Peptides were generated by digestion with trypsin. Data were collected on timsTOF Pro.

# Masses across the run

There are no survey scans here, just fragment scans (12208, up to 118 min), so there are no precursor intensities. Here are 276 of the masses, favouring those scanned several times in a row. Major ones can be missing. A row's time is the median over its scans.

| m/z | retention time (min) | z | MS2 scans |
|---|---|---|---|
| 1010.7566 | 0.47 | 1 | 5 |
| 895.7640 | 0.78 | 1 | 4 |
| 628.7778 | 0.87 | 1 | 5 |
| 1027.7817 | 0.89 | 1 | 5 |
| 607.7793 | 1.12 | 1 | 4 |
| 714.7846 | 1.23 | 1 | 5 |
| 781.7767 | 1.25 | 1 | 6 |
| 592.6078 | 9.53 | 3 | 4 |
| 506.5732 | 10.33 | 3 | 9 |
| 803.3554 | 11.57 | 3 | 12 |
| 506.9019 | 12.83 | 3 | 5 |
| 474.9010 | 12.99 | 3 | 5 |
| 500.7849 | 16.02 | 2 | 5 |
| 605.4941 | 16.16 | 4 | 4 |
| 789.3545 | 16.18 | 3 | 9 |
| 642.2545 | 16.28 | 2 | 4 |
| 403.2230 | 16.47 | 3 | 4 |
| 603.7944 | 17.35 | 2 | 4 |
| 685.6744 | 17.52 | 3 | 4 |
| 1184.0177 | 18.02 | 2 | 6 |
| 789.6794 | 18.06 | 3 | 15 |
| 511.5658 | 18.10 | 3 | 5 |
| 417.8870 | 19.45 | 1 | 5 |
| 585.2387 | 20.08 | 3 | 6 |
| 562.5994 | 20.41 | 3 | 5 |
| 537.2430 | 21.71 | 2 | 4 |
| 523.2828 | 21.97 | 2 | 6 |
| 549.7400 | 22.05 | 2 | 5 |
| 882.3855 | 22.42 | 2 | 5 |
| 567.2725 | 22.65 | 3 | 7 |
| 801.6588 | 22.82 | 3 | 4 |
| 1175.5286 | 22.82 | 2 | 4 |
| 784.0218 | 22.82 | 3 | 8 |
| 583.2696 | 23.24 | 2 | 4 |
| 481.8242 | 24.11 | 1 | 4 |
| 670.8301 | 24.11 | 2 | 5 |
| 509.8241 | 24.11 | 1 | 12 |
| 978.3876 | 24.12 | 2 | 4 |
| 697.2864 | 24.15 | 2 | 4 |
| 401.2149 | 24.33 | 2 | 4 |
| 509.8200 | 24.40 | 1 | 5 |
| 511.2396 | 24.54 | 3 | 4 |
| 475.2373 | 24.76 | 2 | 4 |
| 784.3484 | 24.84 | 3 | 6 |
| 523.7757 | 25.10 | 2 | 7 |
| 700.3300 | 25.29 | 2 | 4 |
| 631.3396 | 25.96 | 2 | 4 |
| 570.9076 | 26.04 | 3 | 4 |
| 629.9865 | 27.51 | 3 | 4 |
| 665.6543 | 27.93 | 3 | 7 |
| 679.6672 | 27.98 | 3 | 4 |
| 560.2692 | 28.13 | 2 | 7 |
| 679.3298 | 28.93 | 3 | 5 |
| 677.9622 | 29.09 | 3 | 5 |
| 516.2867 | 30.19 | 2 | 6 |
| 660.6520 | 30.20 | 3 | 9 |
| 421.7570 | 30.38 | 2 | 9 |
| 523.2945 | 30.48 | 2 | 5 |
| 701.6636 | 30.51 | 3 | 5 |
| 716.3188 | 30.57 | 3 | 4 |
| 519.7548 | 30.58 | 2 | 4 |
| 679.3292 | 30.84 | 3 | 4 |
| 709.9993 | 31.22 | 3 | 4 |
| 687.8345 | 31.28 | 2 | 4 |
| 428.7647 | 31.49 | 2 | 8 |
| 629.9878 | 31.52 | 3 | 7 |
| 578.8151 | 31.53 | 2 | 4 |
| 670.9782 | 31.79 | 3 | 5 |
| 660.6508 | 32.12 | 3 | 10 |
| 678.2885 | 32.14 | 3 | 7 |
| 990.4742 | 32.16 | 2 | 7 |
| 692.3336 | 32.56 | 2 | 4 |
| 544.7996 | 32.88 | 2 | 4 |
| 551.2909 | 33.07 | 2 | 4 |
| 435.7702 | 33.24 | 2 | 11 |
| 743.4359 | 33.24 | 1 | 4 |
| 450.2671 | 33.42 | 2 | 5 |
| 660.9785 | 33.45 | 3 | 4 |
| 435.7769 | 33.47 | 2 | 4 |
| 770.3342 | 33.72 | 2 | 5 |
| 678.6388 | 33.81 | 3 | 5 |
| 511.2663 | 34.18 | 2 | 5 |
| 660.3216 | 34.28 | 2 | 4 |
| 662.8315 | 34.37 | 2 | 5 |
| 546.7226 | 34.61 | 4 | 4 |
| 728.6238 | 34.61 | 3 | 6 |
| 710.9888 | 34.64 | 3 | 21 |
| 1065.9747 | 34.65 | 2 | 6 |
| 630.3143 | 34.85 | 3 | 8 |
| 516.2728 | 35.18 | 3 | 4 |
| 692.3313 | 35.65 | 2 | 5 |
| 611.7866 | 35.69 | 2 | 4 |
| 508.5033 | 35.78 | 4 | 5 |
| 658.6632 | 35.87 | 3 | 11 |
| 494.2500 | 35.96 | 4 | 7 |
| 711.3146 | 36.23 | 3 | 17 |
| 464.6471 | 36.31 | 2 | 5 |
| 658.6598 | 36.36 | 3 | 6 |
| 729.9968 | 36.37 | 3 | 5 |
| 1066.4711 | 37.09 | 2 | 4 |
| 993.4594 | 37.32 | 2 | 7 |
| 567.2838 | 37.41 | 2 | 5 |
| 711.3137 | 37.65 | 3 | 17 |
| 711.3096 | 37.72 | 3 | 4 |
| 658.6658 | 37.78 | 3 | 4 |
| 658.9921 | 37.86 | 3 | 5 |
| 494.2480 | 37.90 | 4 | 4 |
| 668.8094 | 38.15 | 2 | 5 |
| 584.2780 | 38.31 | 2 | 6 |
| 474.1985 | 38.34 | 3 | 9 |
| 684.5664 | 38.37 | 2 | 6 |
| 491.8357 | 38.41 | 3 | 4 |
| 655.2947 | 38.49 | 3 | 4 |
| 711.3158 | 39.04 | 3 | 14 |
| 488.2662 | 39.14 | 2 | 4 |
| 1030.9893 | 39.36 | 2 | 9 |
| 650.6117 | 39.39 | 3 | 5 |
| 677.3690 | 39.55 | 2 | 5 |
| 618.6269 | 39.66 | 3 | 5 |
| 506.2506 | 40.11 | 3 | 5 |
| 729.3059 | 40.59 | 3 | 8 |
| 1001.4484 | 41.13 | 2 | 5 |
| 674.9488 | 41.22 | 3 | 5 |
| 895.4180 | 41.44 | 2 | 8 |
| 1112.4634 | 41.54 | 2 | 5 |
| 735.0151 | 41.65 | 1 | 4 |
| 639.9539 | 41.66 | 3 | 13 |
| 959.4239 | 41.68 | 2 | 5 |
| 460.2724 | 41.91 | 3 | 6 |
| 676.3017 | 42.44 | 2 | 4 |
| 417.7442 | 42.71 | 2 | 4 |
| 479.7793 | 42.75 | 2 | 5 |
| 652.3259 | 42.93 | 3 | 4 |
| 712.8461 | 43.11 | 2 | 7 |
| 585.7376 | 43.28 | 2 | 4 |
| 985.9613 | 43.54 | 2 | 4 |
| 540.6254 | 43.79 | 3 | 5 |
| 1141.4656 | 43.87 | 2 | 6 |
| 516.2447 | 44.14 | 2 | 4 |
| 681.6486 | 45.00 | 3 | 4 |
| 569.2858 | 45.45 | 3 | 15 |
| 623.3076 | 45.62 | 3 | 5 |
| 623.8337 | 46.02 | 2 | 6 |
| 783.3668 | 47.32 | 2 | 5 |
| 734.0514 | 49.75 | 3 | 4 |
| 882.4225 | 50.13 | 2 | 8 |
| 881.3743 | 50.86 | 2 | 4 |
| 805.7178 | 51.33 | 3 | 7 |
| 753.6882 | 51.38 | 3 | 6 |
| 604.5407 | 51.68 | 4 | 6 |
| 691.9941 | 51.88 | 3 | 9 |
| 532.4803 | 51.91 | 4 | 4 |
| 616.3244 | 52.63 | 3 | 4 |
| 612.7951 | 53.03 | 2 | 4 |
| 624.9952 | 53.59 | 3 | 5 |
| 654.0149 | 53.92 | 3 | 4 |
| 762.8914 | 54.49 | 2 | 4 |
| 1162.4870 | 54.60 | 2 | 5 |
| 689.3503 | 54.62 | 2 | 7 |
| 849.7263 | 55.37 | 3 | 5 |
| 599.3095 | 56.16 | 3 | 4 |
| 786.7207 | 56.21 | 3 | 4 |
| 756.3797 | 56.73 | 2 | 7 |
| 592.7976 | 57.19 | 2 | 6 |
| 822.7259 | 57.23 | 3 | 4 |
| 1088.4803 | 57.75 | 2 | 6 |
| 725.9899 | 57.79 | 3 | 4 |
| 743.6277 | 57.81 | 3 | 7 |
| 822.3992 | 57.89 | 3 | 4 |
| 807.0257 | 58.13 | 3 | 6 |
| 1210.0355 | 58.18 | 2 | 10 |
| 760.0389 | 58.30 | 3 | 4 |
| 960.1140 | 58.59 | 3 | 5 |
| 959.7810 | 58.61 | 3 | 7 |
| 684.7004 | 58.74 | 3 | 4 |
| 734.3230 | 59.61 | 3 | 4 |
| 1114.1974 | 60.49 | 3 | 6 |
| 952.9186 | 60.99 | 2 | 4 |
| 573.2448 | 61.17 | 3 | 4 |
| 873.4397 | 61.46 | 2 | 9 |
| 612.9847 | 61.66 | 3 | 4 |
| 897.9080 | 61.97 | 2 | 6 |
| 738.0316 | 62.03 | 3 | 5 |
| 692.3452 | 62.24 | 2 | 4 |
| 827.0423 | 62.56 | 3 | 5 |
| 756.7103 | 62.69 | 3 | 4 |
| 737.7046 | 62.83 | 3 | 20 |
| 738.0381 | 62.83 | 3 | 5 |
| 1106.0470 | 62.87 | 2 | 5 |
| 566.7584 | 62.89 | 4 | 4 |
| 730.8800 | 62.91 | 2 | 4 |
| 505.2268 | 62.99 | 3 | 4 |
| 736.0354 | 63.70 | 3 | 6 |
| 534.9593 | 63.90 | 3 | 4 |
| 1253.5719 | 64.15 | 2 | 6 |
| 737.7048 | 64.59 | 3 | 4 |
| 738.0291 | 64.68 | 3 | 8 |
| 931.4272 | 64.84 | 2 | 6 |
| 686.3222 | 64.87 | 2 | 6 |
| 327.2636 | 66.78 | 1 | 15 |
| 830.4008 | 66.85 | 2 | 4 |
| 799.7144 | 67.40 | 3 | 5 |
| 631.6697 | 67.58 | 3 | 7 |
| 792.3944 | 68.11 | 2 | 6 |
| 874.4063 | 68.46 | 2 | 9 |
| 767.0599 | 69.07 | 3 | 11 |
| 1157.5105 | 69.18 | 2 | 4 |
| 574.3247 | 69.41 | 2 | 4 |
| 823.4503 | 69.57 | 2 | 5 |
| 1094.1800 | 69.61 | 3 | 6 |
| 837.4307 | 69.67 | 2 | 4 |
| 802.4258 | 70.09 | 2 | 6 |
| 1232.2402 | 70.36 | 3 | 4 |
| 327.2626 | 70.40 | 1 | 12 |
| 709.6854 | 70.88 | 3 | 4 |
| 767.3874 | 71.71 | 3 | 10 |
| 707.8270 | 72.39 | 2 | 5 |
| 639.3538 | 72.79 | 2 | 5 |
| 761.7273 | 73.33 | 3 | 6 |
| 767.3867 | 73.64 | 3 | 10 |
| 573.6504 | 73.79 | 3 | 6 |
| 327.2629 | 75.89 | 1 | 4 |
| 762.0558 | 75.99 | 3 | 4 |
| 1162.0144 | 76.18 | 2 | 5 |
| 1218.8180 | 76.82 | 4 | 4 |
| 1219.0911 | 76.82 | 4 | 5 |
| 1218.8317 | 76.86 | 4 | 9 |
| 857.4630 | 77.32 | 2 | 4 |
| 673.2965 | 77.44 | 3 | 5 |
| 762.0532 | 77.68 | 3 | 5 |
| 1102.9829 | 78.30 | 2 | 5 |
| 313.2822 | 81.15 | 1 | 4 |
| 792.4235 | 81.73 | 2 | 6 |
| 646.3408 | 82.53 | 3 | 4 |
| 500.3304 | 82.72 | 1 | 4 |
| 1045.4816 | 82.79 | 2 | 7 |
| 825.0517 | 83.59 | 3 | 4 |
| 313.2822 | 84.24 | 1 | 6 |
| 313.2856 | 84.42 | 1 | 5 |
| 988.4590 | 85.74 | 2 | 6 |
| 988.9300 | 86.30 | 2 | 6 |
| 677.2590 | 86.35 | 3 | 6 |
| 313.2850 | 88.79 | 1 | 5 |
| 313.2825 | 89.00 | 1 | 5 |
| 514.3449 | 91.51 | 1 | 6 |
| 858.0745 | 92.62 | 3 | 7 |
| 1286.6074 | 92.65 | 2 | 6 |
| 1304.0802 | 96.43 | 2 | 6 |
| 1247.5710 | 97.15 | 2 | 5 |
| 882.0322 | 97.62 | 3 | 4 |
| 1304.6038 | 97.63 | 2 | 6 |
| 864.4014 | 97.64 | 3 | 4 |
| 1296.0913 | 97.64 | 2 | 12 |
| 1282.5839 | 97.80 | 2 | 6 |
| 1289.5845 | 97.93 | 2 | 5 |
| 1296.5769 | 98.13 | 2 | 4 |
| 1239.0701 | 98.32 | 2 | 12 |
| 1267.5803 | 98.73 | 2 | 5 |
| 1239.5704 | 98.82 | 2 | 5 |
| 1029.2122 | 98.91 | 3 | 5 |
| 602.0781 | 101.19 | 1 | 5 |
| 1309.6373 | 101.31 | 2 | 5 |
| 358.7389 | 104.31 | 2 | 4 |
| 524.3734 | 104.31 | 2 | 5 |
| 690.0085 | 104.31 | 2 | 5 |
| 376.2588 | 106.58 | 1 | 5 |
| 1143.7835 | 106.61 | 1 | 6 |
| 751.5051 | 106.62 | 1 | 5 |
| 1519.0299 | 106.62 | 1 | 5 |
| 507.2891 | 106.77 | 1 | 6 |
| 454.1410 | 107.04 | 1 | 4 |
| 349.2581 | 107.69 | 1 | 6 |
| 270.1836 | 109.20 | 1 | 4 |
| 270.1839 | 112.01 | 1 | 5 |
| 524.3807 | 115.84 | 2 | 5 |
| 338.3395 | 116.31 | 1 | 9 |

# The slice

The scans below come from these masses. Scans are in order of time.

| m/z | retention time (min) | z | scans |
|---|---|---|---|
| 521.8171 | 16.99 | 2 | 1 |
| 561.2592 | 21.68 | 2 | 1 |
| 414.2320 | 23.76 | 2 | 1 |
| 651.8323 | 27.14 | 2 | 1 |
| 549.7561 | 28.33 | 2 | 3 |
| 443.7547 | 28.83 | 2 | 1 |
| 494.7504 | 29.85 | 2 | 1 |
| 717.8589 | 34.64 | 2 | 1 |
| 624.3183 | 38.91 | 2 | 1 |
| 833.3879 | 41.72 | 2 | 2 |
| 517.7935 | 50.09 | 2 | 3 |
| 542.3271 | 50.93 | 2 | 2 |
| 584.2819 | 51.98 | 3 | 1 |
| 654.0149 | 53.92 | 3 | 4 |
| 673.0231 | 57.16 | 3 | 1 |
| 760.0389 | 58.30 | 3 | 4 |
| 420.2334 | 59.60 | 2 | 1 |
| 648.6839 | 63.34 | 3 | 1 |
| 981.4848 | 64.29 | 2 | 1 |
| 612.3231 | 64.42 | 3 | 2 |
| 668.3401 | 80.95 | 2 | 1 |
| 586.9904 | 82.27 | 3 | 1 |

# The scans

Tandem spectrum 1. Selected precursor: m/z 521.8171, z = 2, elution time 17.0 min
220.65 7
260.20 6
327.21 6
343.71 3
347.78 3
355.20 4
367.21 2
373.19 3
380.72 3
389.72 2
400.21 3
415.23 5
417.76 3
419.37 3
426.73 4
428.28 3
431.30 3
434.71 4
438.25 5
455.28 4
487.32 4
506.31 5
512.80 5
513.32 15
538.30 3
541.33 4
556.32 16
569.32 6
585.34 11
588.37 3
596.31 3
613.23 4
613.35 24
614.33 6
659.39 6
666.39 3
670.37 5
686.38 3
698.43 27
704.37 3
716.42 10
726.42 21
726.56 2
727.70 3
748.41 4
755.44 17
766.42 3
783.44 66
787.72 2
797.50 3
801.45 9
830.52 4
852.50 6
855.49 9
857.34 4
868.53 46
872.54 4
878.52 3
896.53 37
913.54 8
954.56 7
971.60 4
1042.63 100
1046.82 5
Potential peptides:
1) AVRGATGLGLK: 99%
Annotation: 260.20 (y2), 487.32 (y5), 588.37 (y6), 716.42 (y8), 872.54 (y9), 971.60 (y10), 327.21 (b3), 455.28 (b5), 556.32 (b6), 613.35 (b7), 726.42 (b8), 783.44 (b9), 896.53 (b10), 698.43 (y8-H2O), 855.49 (y9-NH3), 954.56 (y10-NH3), 367.21 (b4-NH3), 438.25 (b5-NH3), 538.30 (b6-H2O), 596.31 (b7-NH3), 766.42 (b9-NH3), 878.52 (b10-H2O), 513.32 (precursor-NH3++), 1042.63 (precursor)

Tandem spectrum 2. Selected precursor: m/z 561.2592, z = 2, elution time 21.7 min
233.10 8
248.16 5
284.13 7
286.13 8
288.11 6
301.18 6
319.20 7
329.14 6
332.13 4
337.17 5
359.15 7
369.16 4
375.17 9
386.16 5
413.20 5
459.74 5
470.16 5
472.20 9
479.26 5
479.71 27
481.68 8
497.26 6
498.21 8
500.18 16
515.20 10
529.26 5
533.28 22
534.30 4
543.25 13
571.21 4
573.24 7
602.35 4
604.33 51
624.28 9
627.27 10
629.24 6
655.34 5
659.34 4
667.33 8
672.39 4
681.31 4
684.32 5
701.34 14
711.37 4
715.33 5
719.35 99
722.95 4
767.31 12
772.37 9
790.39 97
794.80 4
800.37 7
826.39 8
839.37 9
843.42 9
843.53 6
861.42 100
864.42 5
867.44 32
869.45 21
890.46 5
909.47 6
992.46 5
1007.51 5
Potential peptides:
1) EMAADAVDATK: 99%
Annotation: 248.16 (y2), 319.20 (y3), 533.28 (y5), 604.33 (y6), 719.35 (y7), 790.39 (y8), 861.42 (y9), 992.46 (y10), 332.13 (b3), 301.18 (y3-H2O), 701.34 (y7-H2O), 772.37 (y8-H2O), 843.42 (y9-H2O), 500.18 (b5-H2O), 571.21 (b6-H2O), 233.10 (a2), 329.14 (internal-AADA)

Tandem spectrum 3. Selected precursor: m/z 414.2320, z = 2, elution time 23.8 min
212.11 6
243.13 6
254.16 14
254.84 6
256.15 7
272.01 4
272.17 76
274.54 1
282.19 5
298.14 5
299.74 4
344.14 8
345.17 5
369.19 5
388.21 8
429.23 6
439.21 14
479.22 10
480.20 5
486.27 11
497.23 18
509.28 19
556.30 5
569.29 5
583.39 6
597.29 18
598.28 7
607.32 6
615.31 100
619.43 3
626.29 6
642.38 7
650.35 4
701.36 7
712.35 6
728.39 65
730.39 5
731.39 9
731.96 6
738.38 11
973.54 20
Potential peptides:
1) VLEVDPR: 98%
Annotation: 272.17 (y2), 486.27 (y4), 615.31 (y5), 728.39 (y6), 556.30 (b5), 369.19 (y3-H2O), 597.29 (y5-H2O), 598.28 (y5-NH3), 243.13 (internal-LE), 344.14 (internal-EVD)

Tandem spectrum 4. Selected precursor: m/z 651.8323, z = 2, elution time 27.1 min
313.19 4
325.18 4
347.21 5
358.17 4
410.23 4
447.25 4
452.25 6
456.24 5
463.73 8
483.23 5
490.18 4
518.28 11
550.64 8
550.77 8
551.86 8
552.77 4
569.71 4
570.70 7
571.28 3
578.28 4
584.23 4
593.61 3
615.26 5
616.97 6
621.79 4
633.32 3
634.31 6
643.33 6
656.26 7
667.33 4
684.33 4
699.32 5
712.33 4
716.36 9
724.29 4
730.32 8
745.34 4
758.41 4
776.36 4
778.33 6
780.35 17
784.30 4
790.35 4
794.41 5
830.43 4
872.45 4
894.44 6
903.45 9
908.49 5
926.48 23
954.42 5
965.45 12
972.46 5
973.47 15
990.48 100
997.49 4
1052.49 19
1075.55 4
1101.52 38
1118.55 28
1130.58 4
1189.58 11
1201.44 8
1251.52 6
Potential peptides:
1) IAQPIM[Oxidation]DASVNK: 99%
Annotation: 447.25 (y4), 518.28 (y5), 633.32 (y6), 780.35 (y7), 990.48 (y9), 1118.55 (y10), 1189.58 (y11), 313.19 (b3), 410.23 (b4), 716.36 (y7-CH4SO), 926.48 (y9-CH4SO), 972.46 (y9-H2O), 973.47 (y9-NH3), 1101.52 (y10-NH3), 550.77 (y10-H2O++), 643.33 (precursor-NH3++), 358.17 (internal-PIM[Oxidation])

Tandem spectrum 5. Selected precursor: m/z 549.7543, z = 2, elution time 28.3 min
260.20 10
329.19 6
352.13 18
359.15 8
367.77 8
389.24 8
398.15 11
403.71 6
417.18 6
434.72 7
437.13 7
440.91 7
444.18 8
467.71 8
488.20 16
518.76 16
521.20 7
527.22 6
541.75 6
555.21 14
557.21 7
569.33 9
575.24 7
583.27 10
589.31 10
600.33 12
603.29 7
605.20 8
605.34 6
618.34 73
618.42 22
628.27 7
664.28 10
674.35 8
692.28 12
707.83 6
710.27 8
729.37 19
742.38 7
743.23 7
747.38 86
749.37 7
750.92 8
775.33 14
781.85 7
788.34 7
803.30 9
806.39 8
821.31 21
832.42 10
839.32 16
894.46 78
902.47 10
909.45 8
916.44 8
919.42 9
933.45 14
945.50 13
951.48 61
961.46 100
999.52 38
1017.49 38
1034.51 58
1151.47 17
Potential peptides:
1) M[Oxidation]GFEGTAEIK: 99%
Annotation: 260.20 (y2), 389.24 (y3), 618.34 (y6), 747.38 (y7), 894.46 (y8), 951.48 (y9), 352.13 (b3), 710.27 (b7), 839.32 (b8), 600.33 (y6-H2O), 729.37 (y7-H2O), 933.45 (y9-H2O), 417.18 (b4-CH4SO), 575.24 (b6-CH4SO), 821.31 (b8-H2O), 359.15 (internal-EGTA)

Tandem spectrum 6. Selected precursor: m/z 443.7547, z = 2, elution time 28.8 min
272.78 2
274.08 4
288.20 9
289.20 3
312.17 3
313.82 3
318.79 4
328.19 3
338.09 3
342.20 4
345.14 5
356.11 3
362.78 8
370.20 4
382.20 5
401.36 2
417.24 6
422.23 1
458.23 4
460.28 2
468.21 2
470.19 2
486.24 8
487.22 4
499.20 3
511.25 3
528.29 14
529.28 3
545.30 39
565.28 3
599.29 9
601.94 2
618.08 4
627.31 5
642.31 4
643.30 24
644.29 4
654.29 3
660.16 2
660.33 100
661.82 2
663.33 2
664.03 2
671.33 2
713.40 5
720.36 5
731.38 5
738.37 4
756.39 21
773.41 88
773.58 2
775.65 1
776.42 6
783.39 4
Potential peptides:
1) ILDQELR: 99%
Annotation: 288.20 (y2), 417.24 (y3), 545.30 (y4), 660.33 (y5), 773.41 (y6), 342.20 (b3), 528.29 (y4-NH3), 642.31 (y5-H2O), 643.30 (y5-NH3), 756.39 (y6-NH3)

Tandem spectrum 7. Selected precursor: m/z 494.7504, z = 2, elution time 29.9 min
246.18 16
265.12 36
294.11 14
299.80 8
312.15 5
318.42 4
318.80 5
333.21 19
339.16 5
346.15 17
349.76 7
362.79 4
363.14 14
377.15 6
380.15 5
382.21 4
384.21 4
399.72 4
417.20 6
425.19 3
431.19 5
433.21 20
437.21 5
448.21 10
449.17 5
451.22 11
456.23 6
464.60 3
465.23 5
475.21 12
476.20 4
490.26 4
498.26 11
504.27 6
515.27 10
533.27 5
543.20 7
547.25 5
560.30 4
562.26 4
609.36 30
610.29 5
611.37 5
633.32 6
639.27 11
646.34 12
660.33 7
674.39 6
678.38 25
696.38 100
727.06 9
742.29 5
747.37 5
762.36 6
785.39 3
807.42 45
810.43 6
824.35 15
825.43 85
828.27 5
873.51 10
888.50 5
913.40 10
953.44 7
Potential peptides:
1) YESIYSVK: 98%
Annotation: 246.18 (y2), 333.21 (y3), 609.36 (y5), 696.38 (y6), 825.43 (y7), 380.15 (b3), 678.38 (y6-H2O), 807.42 (y7-H2O), 475.21 (b4-H2O), 265.12 (a2), 451.22 (internal-SIYS)

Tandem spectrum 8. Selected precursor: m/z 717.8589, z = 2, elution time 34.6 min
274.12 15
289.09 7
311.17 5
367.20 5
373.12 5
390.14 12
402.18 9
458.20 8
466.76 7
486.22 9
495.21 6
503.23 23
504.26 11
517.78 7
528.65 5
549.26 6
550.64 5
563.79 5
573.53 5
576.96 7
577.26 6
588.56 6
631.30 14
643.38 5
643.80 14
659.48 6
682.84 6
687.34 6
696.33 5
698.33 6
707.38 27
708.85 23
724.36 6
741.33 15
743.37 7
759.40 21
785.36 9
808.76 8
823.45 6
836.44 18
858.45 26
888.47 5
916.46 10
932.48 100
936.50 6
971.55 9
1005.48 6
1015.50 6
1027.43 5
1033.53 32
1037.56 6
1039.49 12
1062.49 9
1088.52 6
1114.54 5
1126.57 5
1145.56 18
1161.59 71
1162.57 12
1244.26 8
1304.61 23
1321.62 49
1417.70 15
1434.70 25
Potential peptides:
1) IC[Carbamidomethyl]QTPQGFTVQR: 99%
Annotation: 707.38 (y6), 932.48 (y8), 466.76 (y8++), 1033.53 (y9), 1161.59 (y10), 1321.62 (y11), 274.12 (b2), 402.18 (b3), 503.23 (b4), 785.36 (b7), 1304.61 (y11-NH3), 1114.54 (b10-H2O), 708.85 (precursor-H2O++), 289.09 (internal-C[Carbamidomethyl]Q), 390.14 (internal-C[Carbamidomethyl]QT)

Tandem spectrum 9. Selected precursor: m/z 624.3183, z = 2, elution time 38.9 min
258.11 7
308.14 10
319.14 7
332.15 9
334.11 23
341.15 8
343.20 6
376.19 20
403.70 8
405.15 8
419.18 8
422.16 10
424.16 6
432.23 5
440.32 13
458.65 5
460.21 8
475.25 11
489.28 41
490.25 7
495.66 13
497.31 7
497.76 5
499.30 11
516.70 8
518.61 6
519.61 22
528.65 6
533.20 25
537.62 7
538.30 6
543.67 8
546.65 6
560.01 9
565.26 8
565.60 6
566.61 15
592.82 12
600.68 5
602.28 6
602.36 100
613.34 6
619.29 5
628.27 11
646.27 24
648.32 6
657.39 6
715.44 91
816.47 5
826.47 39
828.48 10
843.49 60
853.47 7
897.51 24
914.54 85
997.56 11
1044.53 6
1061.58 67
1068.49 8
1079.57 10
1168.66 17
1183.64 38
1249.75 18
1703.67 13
Potential peptides:
1) DAM[Oxidation]AQILINSR: 99%
Annotation: 376.19 (y3), 489.28 (y4), 602.36 (y5), 715.44 (y6), 843.49 (y7), 914.54 (y8), 1061.58 (y9), 334.11 (b3), 533.20 (b5), 646.27 (b6), 826.47 (y7-NH3), 897.51 (y8-NH3), 628.27 (b6-H2O)

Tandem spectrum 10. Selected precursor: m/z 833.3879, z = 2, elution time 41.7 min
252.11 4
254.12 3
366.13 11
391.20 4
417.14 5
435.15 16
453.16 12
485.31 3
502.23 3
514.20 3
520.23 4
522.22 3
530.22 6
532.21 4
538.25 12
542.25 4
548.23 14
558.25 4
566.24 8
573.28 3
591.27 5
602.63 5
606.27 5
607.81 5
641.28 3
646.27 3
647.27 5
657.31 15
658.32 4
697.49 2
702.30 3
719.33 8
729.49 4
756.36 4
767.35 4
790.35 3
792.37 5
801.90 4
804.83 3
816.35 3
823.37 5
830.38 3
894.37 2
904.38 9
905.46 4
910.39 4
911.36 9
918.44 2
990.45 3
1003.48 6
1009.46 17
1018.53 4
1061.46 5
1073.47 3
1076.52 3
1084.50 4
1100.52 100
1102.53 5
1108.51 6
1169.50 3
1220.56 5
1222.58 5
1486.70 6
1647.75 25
Potential peptides:
1) SYDSLPVNAQEAESR: 90%
Annotation: 591.27 (y5), 719.33 (y6), 1003.48 (y9), 502.23 (y9++), 1100.52 (y10), 366.13 (b3), 453.16 (b4), 566.24 (b5), 702.30 (y6-NH3), 542.25 (y10-NH3++), 435.15 (b4-H2O), 548.23 (b5-H2O), 538.25 (a5)

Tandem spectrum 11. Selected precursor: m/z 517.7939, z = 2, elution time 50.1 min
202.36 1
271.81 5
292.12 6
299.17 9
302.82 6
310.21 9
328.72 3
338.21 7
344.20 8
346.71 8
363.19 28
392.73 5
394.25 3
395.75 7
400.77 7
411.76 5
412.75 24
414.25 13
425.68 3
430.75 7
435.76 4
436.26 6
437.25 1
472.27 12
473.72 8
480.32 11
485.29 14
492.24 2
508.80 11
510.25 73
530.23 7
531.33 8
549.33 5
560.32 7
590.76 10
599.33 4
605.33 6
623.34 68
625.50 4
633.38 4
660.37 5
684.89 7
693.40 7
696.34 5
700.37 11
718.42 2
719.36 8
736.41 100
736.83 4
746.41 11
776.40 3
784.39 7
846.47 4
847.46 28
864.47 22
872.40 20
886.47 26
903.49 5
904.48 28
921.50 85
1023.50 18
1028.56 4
Potential peptides:
1) LGQLIFTDK: 99%
Annotation: 363.19 (y3), 510.25 (y4), 623.34 (y5), 736.41 (y6), 864.47 (y7), 921.50 (y8), 299.17 (b3), 492.24 (y4-H2O), 605.33 (y5-H2O), 718.42 (y6-H2O), 846.47 (y7-H2O), 847.46 (y7-NH3), 903.49 (y8-H2O), 904.48 (y8-NH3), 394.25 (b4-H2O), 508.80 (precursor-H2O++)

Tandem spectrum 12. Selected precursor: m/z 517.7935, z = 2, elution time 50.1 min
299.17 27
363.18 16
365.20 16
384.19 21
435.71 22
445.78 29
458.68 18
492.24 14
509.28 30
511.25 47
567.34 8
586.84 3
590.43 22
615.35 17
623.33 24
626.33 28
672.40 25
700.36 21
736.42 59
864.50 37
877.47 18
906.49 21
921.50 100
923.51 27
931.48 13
Same precursor as scan 11 and at about the same time. Recurring here: that scan's b3, y3, y5, y6 and y8.
Potential peptides:
1) LGQLIFTDK: 99%
Annotation: 363.18 (y3), 623.33 (y5), 736.42 (y6), 864.50 (y7), 921.50 (y8), 299.17 (b3), 672.40 (b6), 492.24 (y4-H2O), 509.28 (precursor-NH3++)

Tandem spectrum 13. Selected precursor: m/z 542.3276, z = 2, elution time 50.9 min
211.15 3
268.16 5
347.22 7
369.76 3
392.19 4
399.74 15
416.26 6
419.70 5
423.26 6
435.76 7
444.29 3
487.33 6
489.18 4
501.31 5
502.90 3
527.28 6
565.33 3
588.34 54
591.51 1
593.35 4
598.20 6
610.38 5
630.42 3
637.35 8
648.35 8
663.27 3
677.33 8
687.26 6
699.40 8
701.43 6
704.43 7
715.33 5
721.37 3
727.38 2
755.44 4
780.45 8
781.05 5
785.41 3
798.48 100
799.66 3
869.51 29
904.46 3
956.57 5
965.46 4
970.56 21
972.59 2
Potential peptides:
1) ITAPISGIVGR: 99%
Annotation: 444.29 (y4), 501.31 (y5), 588.34 (y6), 701.43 (y7), 798.48 (y8), 399.74 (y8++), 869.51 (y9), 970.56 (y10), 268.16 (b3-H2O), 565.33 (b6-H2O)

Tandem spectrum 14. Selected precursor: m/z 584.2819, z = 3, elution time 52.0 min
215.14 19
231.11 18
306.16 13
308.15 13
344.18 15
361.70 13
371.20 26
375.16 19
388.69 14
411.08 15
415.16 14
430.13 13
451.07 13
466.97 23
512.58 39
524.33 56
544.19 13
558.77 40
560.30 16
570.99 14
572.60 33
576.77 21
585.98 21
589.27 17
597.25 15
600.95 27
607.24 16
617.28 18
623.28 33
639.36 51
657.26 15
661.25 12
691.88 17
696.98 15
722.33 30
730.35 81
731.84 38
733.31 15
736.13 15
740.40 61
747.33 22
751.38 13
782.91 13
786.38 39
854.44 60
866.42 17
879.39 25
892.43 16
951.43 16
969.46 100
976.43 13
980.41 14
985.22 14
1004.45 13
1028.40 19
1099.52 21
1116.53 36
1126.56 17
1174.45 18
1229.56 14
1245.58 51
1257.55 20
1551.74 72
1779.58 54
Potential peptides:
1) YQTIEFDNTDIHVR: 99%
Annotation: 524.33 (y4), 639.36 (y5), 740.40 (y6), 854.44 (y7), 969.46 (y8), 1116.53 (y9), 558.77 (y9++), 1245.58 (y10), 623.28 (y10++), 730.35 (y12++), 361.70 (y6-H2O++), 1099.52 (y9-NH3), 375.16 (b3-H2O), 617.28 (b5-H2O), 879.39 (b7-H2O), 344.18 (internal-TIE)

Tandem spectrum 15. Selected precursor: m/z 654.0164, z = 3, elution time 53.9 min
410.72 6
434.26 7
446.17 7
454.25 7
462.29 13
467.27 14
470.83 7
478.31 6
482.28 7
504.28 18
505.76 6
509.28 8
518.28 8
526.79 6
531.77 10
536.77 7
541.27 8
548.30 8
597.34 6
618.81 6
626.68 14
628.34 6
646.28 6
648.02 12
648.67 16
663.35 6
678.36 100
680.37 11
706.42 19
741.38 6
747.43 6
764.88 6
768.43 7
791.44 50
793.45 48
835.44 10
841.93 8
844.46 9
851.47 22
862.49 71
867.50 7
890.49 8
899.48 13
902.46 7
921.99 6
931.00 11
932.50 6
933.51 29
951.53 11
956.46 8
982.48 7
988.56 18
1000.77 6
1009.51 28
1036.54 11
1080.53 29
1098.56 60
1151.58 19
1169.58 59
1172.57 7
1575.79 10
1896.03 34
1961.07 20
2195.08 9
Potential peptides:
1) VGVLHSLSGTM[Oxidation]AISETTLK: 99%
Annotation: 462.29 (y4), 678.36 (y6), 791.44 (y7), 862.49 (y8), 1009.51 (y9), 902.46 (y17++), 931.00 (y18++), 706.42 (b7), 793.45 (b8), 951.53 (b10), 1098.56 (b11), 1169.58 (b12), 844.46 (y8-H2O), 618.81 (y12-H2O++), 921.99 (y18-H2O++), 933.51 (b10-H2O), 467.27 (b10-H2O++), 1080.53 (b11-H2O), 1151.58 (b12-H2O), 841.93 (b17-H2O++), 648.02 (precursor-H2O+++)

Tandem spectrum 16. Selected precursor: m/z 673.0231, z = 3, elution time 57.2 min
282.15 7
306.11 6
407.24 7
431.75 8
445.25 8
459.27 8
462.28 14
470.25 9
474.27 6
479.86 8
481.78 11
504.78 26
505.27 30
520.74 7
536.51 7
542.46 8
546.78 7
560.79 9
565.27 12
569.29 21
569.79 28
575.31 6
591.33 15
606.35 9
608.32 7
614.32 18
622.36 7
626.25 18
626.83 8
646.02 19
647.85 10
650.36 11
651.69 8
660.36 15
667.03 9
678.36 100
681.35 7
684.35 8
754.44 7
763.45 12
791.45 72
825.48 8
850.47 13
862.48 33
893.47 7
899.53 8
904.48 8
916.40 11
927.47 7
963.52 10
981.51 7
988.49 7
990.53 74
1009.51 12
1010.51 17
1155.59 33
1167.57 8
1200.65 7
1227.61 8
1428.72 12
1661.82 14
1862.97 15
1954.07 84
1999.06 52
Potential peptides:
1) [Carbamidomethyl]-VGVLHSLSGTM[Oxidation]AISETTLK: 15%
2) VGVLH[Carbamidomethyl]SLSGTM[Oxidation]AISETTLK: 15%
Annotation (top candidate): 462.28 (y4), 591.33 (y5), 678.36 (y6), 791.45 (y7), 862.48 (y8), 431.75 (y8++), 1009.51 (y9), 505.27 (y9++), 1167.57 (y11), 684.35 (y13++), 650.36 (b6), 763.45 (b7), 850.47 (b8), 504.78 (b10++), 1155.59 (b11), 660.36 (y6-H2O), 546.78 (y10-H2O++), 893.47 (y17-H2O++), 445.25 (b9-H2O++), 990.53 (b10-H2O), 569.29 (b11-H2O++), 622.36 (a6), 651.69 (precursor-CH4SO+++), 667.03 (precursor-H2O+++), 407.24 (internal-GVLH), 569.79 (b11-H2O++ isotope)

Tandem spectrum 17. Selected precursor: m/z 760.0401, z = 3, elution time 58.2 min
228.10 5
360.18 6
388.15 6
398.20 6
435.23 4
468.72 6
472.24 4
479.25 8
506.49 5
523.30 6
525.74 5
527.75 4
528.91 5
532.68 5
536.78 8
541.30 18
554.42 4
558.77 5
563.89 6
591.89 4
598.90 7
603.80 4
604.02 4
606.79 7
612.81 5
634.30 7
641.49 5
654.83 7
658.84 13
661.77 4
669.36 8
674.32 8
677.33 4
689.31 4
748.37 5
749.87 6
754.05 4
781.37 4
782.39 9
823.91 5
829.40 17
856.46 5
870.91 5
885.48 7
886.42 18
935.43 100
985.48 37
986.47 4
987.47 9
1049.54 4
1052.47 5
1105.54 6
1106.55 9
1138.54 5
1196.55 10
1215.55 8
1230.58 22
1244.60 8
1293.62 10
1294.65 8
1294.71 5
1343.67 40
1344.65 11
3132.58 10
Potential peptides:
1) ERGVVQC[Carbamidomethyl]GVSTGLPGFSVADDK: 99%
Annotation: 634.30 (y6), 781.37 (y7), 935.43 (y9), 1105.54 (y11), 603.80 (y12++), 1293.62 (y13), 541.30 (b5), 669.36 (b6), 829.40 (b7), 886.42 (b8), 985.48 (b9), 1230.58 (b12), 1343.67 (b13), 523.30 (b5-H2O), 527.75 (b10-H2O++), 606.79 (b12-H2O++)

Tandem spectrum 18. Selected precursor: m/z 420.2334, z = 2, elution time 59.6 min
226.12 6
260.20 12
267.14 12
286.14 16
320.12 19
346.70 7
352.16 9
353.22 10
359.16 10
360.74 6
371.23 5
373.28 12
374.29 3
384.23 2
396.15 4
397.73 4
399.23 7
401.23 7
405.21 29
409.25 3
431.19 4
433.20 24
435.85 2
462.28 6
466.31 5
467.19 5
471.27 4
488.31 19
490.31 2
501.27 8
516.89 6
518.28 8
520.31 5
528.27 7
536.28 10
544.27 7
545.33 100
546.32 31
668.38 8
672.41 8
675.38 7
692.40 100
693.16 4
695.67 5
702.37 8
Potential peptides:
1) FFGDLIK: 98%
Annotation: 260.20 (y2), 373.28 (y3), 488.31 (y4), 545.33 (y5), 692.40 (y6), 346.70 (y6++), 352.16 (b3), 467.19 (b4), 267.14 (a2), 286.14 (internal-GDL), 320.12 (internal-FGD), 433.20 (internal-FGDL)

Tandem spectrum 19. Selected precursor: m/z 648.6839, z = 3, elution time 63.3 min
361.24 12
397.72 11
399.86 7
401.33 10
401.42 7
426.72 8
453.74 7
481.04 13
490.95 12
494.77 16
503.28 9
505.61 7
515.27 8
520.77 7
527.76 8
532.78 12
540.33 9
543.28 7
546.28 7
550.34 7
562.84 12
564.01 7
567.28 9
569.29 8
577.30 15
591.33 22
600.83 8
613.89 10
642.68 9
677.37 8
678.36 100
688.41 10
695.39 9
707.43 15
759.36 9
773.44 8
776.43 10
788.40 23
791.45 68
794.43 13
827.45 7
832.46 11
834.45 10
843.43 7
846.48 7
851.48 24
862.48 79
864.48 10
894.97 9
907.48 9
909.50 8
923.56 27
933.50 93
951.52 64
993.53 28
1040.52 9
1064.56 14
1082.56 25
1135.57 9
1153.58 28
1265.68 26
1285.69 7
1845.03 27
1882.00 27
Against scan 15, the neutral mass is about 16.00 Da lighter. The peaks in common include that scan's b10, y6, y7 and y8. Moved by the same mass: scan 15's b11 to 1082.56, b12 to 1153.58, y9 to 993.53.
Potential peptides:
1) VGVLHSLSGTMAISETTLK: 90%
Annotation: 361.24 (y3), 591.33 (y5), 678.36 (y6), 791.45 (y7), 862.48 (y8), 993.53 (y9), 788.40 (y15++), 951.52 (b10), 1082.56 (b11), 1153.58 (b12), 577.30 (b12++), 677.37 (b14++), 773.44 (y7-H2O), 688.41 (b7-H2O), 832.46 (b9-H2O), 933.50 (b10-H2O), 1064.56 (b11-H2O), 532.78 (b11-H2O++), 642.68 (precursor-H2O+++)

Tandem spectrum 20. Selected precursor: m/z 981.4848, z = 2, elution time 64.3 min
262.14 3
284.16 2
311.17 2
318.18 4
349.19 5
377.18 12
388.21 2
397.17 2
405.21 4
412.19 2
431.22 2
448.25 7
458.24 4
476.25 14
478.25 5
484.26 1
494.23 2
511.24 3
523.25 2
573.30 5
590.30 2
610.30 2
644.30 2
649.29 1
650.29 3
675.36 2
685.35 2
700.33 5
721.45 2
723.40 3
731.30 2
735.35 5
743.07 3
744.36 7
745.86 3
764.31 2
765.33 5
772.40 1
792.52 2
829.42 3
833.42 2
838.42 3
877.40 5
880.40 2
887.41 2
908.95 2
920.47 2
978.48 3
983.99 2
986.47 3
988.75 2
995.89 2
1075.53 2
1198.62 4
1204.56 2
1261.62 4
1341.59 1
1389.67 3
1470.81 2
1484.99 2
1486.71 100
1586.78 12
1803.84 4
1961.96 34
Potential peptides:
1) ASAFVPQGEVVIDC[Carbamidomethyl]NIDK: 99%
Annotation: 262.14 (y2), 649.29 (y5), 764.31 (y6), 877.40 (y7), 1075.53 (y9), 1204.56 (y10), 1261.62 (y11), 1389.67 (y12), 1486.71 (y13), 377.18 (b4), 476.25 (b5), 573.30 (b6), 887.41 (b9), 986.47 (b10), 1198.62 (b12), 735.35 (y13-NH3++), 458.24 (b5-H2O), 349.19 (a4), 448.25 (a5), 318.18 (internal-AFV)

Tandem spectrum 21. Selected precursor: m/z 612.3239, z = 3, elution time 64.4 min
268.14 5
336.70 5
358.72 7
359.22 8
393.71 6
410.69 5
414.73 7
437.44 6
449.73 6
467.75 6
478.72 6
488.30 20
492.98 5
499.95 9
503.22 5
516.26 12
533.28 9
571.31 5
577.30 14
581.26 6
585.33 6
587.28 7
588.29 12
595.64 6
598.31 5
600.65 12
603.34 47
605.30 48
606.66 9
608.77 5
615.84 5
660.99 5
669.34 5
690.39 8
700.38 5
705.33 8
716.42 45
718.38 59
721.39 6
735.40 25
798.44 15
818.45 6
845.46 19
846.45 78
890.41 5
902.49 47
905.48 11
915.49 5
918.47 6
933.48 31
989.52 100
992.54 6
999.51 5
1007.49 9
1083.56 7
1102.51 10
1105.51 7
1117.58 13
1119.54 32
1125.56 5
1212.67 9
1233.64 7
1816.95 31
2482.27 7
Potential peptides:
1) ERFTALQSGEIDILSR: 90%
Annotation: 603.34 (y5), 716.42 (y6), 358.72 (y6++), 845.46 (y7), 902.49 (y8), 989.52 (y9), 1117.58 (y10), 615.84 (y11++), 605.30 (b5), 718.38 (b6), 846.45 (b7), 933.48 (b8), 1119.54 (b10), 585.33 (y5-H2O), 414.73 (y7-NH3++), 1212.67 (y11-H2O), 268.14 (b2-H2O), 516.26 (b4-H2O), 587.28 (b5-H2O), 700.38 (b6-H2O), 1102.51 (b10-NH3), 577.30 (a5), 690.39 (a6), 905.48 (a8), 606.66 (precursor-NH3+++)

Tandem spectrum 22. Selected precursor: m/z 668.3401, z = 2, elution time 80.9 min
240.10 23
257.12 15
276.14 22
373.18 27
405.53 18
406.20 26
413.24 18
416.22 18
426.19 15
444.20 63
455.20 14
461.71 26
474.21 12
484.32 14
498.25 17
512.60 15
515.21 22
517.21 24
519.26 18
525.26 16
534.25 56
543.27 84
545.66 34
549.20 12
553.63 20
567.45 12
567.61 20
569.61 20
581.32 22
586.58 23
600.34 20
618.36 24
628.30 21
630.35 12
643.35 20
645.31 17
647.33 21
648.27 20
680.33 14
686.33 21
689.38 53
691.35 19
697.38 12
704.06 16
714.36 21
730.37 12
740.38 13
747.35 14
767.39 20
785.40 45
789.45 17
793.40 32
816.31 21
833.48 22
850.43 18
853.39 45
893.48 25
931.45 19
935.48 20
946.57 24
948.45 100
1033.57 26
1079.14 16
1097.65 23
Potential peptides:
1) SGEVAVLEYLQQ: 99%
Annotation: 680.33 (y5), 793.40 (y6), 373.18 (b4), 444.20 (b5), 543.27 (b6), 785.40 (b8), 948.45 (b9), 257.12 (y2-H2O), 534.25 (y4-NH3), 426.19 (b5-H2O), 525.26 (b6-H2O), 767.39 (b8-H2O)

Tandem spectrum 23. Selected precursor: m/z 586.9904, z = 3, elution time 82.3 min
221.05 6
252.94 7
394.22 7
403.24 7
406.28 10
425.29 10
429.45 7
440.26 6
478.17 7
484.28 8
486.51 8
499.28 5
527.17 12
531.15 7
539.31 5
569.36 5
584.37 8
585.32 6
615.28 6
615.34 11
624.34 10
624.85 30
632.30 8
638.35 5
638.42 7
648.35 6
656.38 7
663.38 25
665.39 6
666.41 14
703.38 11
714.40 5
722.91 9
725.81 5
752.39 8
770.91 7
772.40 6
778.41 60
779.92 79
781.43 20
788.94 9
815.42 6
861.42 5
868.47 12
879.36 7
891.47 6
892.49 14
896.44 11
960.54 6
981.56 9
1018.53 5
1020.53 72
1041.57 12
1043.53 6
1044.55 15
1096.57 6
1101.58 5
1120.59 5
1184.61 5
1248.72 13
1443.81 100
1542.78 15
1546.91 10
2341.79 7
Potential peptides:
1) SLDPVKVEIDFINAAK: 90%
Annotation: 663.38 (y6), 778.41 (y7), 891.47 (y8), 1020.53 (y9), 624.34 (y11++), 1443.81 (y13), 779.92 (y14++), 868.47 (b8), 981.56 (b9), 1096.57 (b10), 499.28 (y5-NH3), 1101.58 (y10-H2O), 615.34 (y11-H2O++), 770.91 (y14-H2O++)

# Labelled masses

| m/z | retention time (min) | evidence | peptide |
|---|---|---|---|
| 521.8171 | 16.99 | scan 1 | AVRGATGLGLK |
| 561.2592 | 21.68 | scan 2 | EMAADAVDATK |
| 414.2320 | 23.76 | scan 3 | VLEVDPR |
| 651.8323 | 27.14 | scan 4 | IAQPIM[Oxidation]DASVNK |
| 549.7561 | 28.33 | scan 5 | M[Oxidation]GFEGTAEIK |
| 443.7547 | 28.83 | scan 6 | ILDQELR |
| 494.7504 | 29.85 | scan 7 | YESIYSVK |
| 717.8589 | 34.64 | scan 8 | IC[Carbamidomethyl]QTPQGFTVQR |
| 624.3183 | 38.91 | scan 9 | DAM[Oxidation]AQILINSR |
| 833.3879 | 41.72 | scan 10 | SYDSLPVNAQEAESR |
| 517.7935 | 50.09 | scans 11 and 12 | LGQLIFTDK |
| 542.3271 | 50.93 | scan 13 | ITAPISGIVGR |
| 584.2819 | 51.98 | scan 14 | YQTIEFDNTDIHVR |
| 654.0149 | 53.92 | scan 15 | VGVLHSLSGTM[Oxidation]AISETTLK |
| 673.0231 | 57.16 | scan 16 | [Carbamidomethyl]-VGVLHSLSGTM[Oxidation]AISETTLK (only a guess) |
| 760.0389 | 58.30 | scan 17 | ERGVVQC[Carbamidomethyl]GVSTGLPGFSVADDK |
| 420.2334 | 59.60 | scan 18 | FFGDLIK |
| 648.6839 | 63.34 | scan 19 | VGVLHSLSGTMAISETTLK |
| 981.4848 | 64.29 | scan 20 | ASAFVPQGEVVIDC[Carbamidomethyl]NIDK |
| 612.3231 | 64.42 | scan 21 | ERFTALQSGEIDILSR |
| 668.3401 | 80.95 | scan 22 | SGEVAVLEYLQQ |
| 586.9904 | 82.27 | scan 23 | SLDPVKVEIDFINAAK |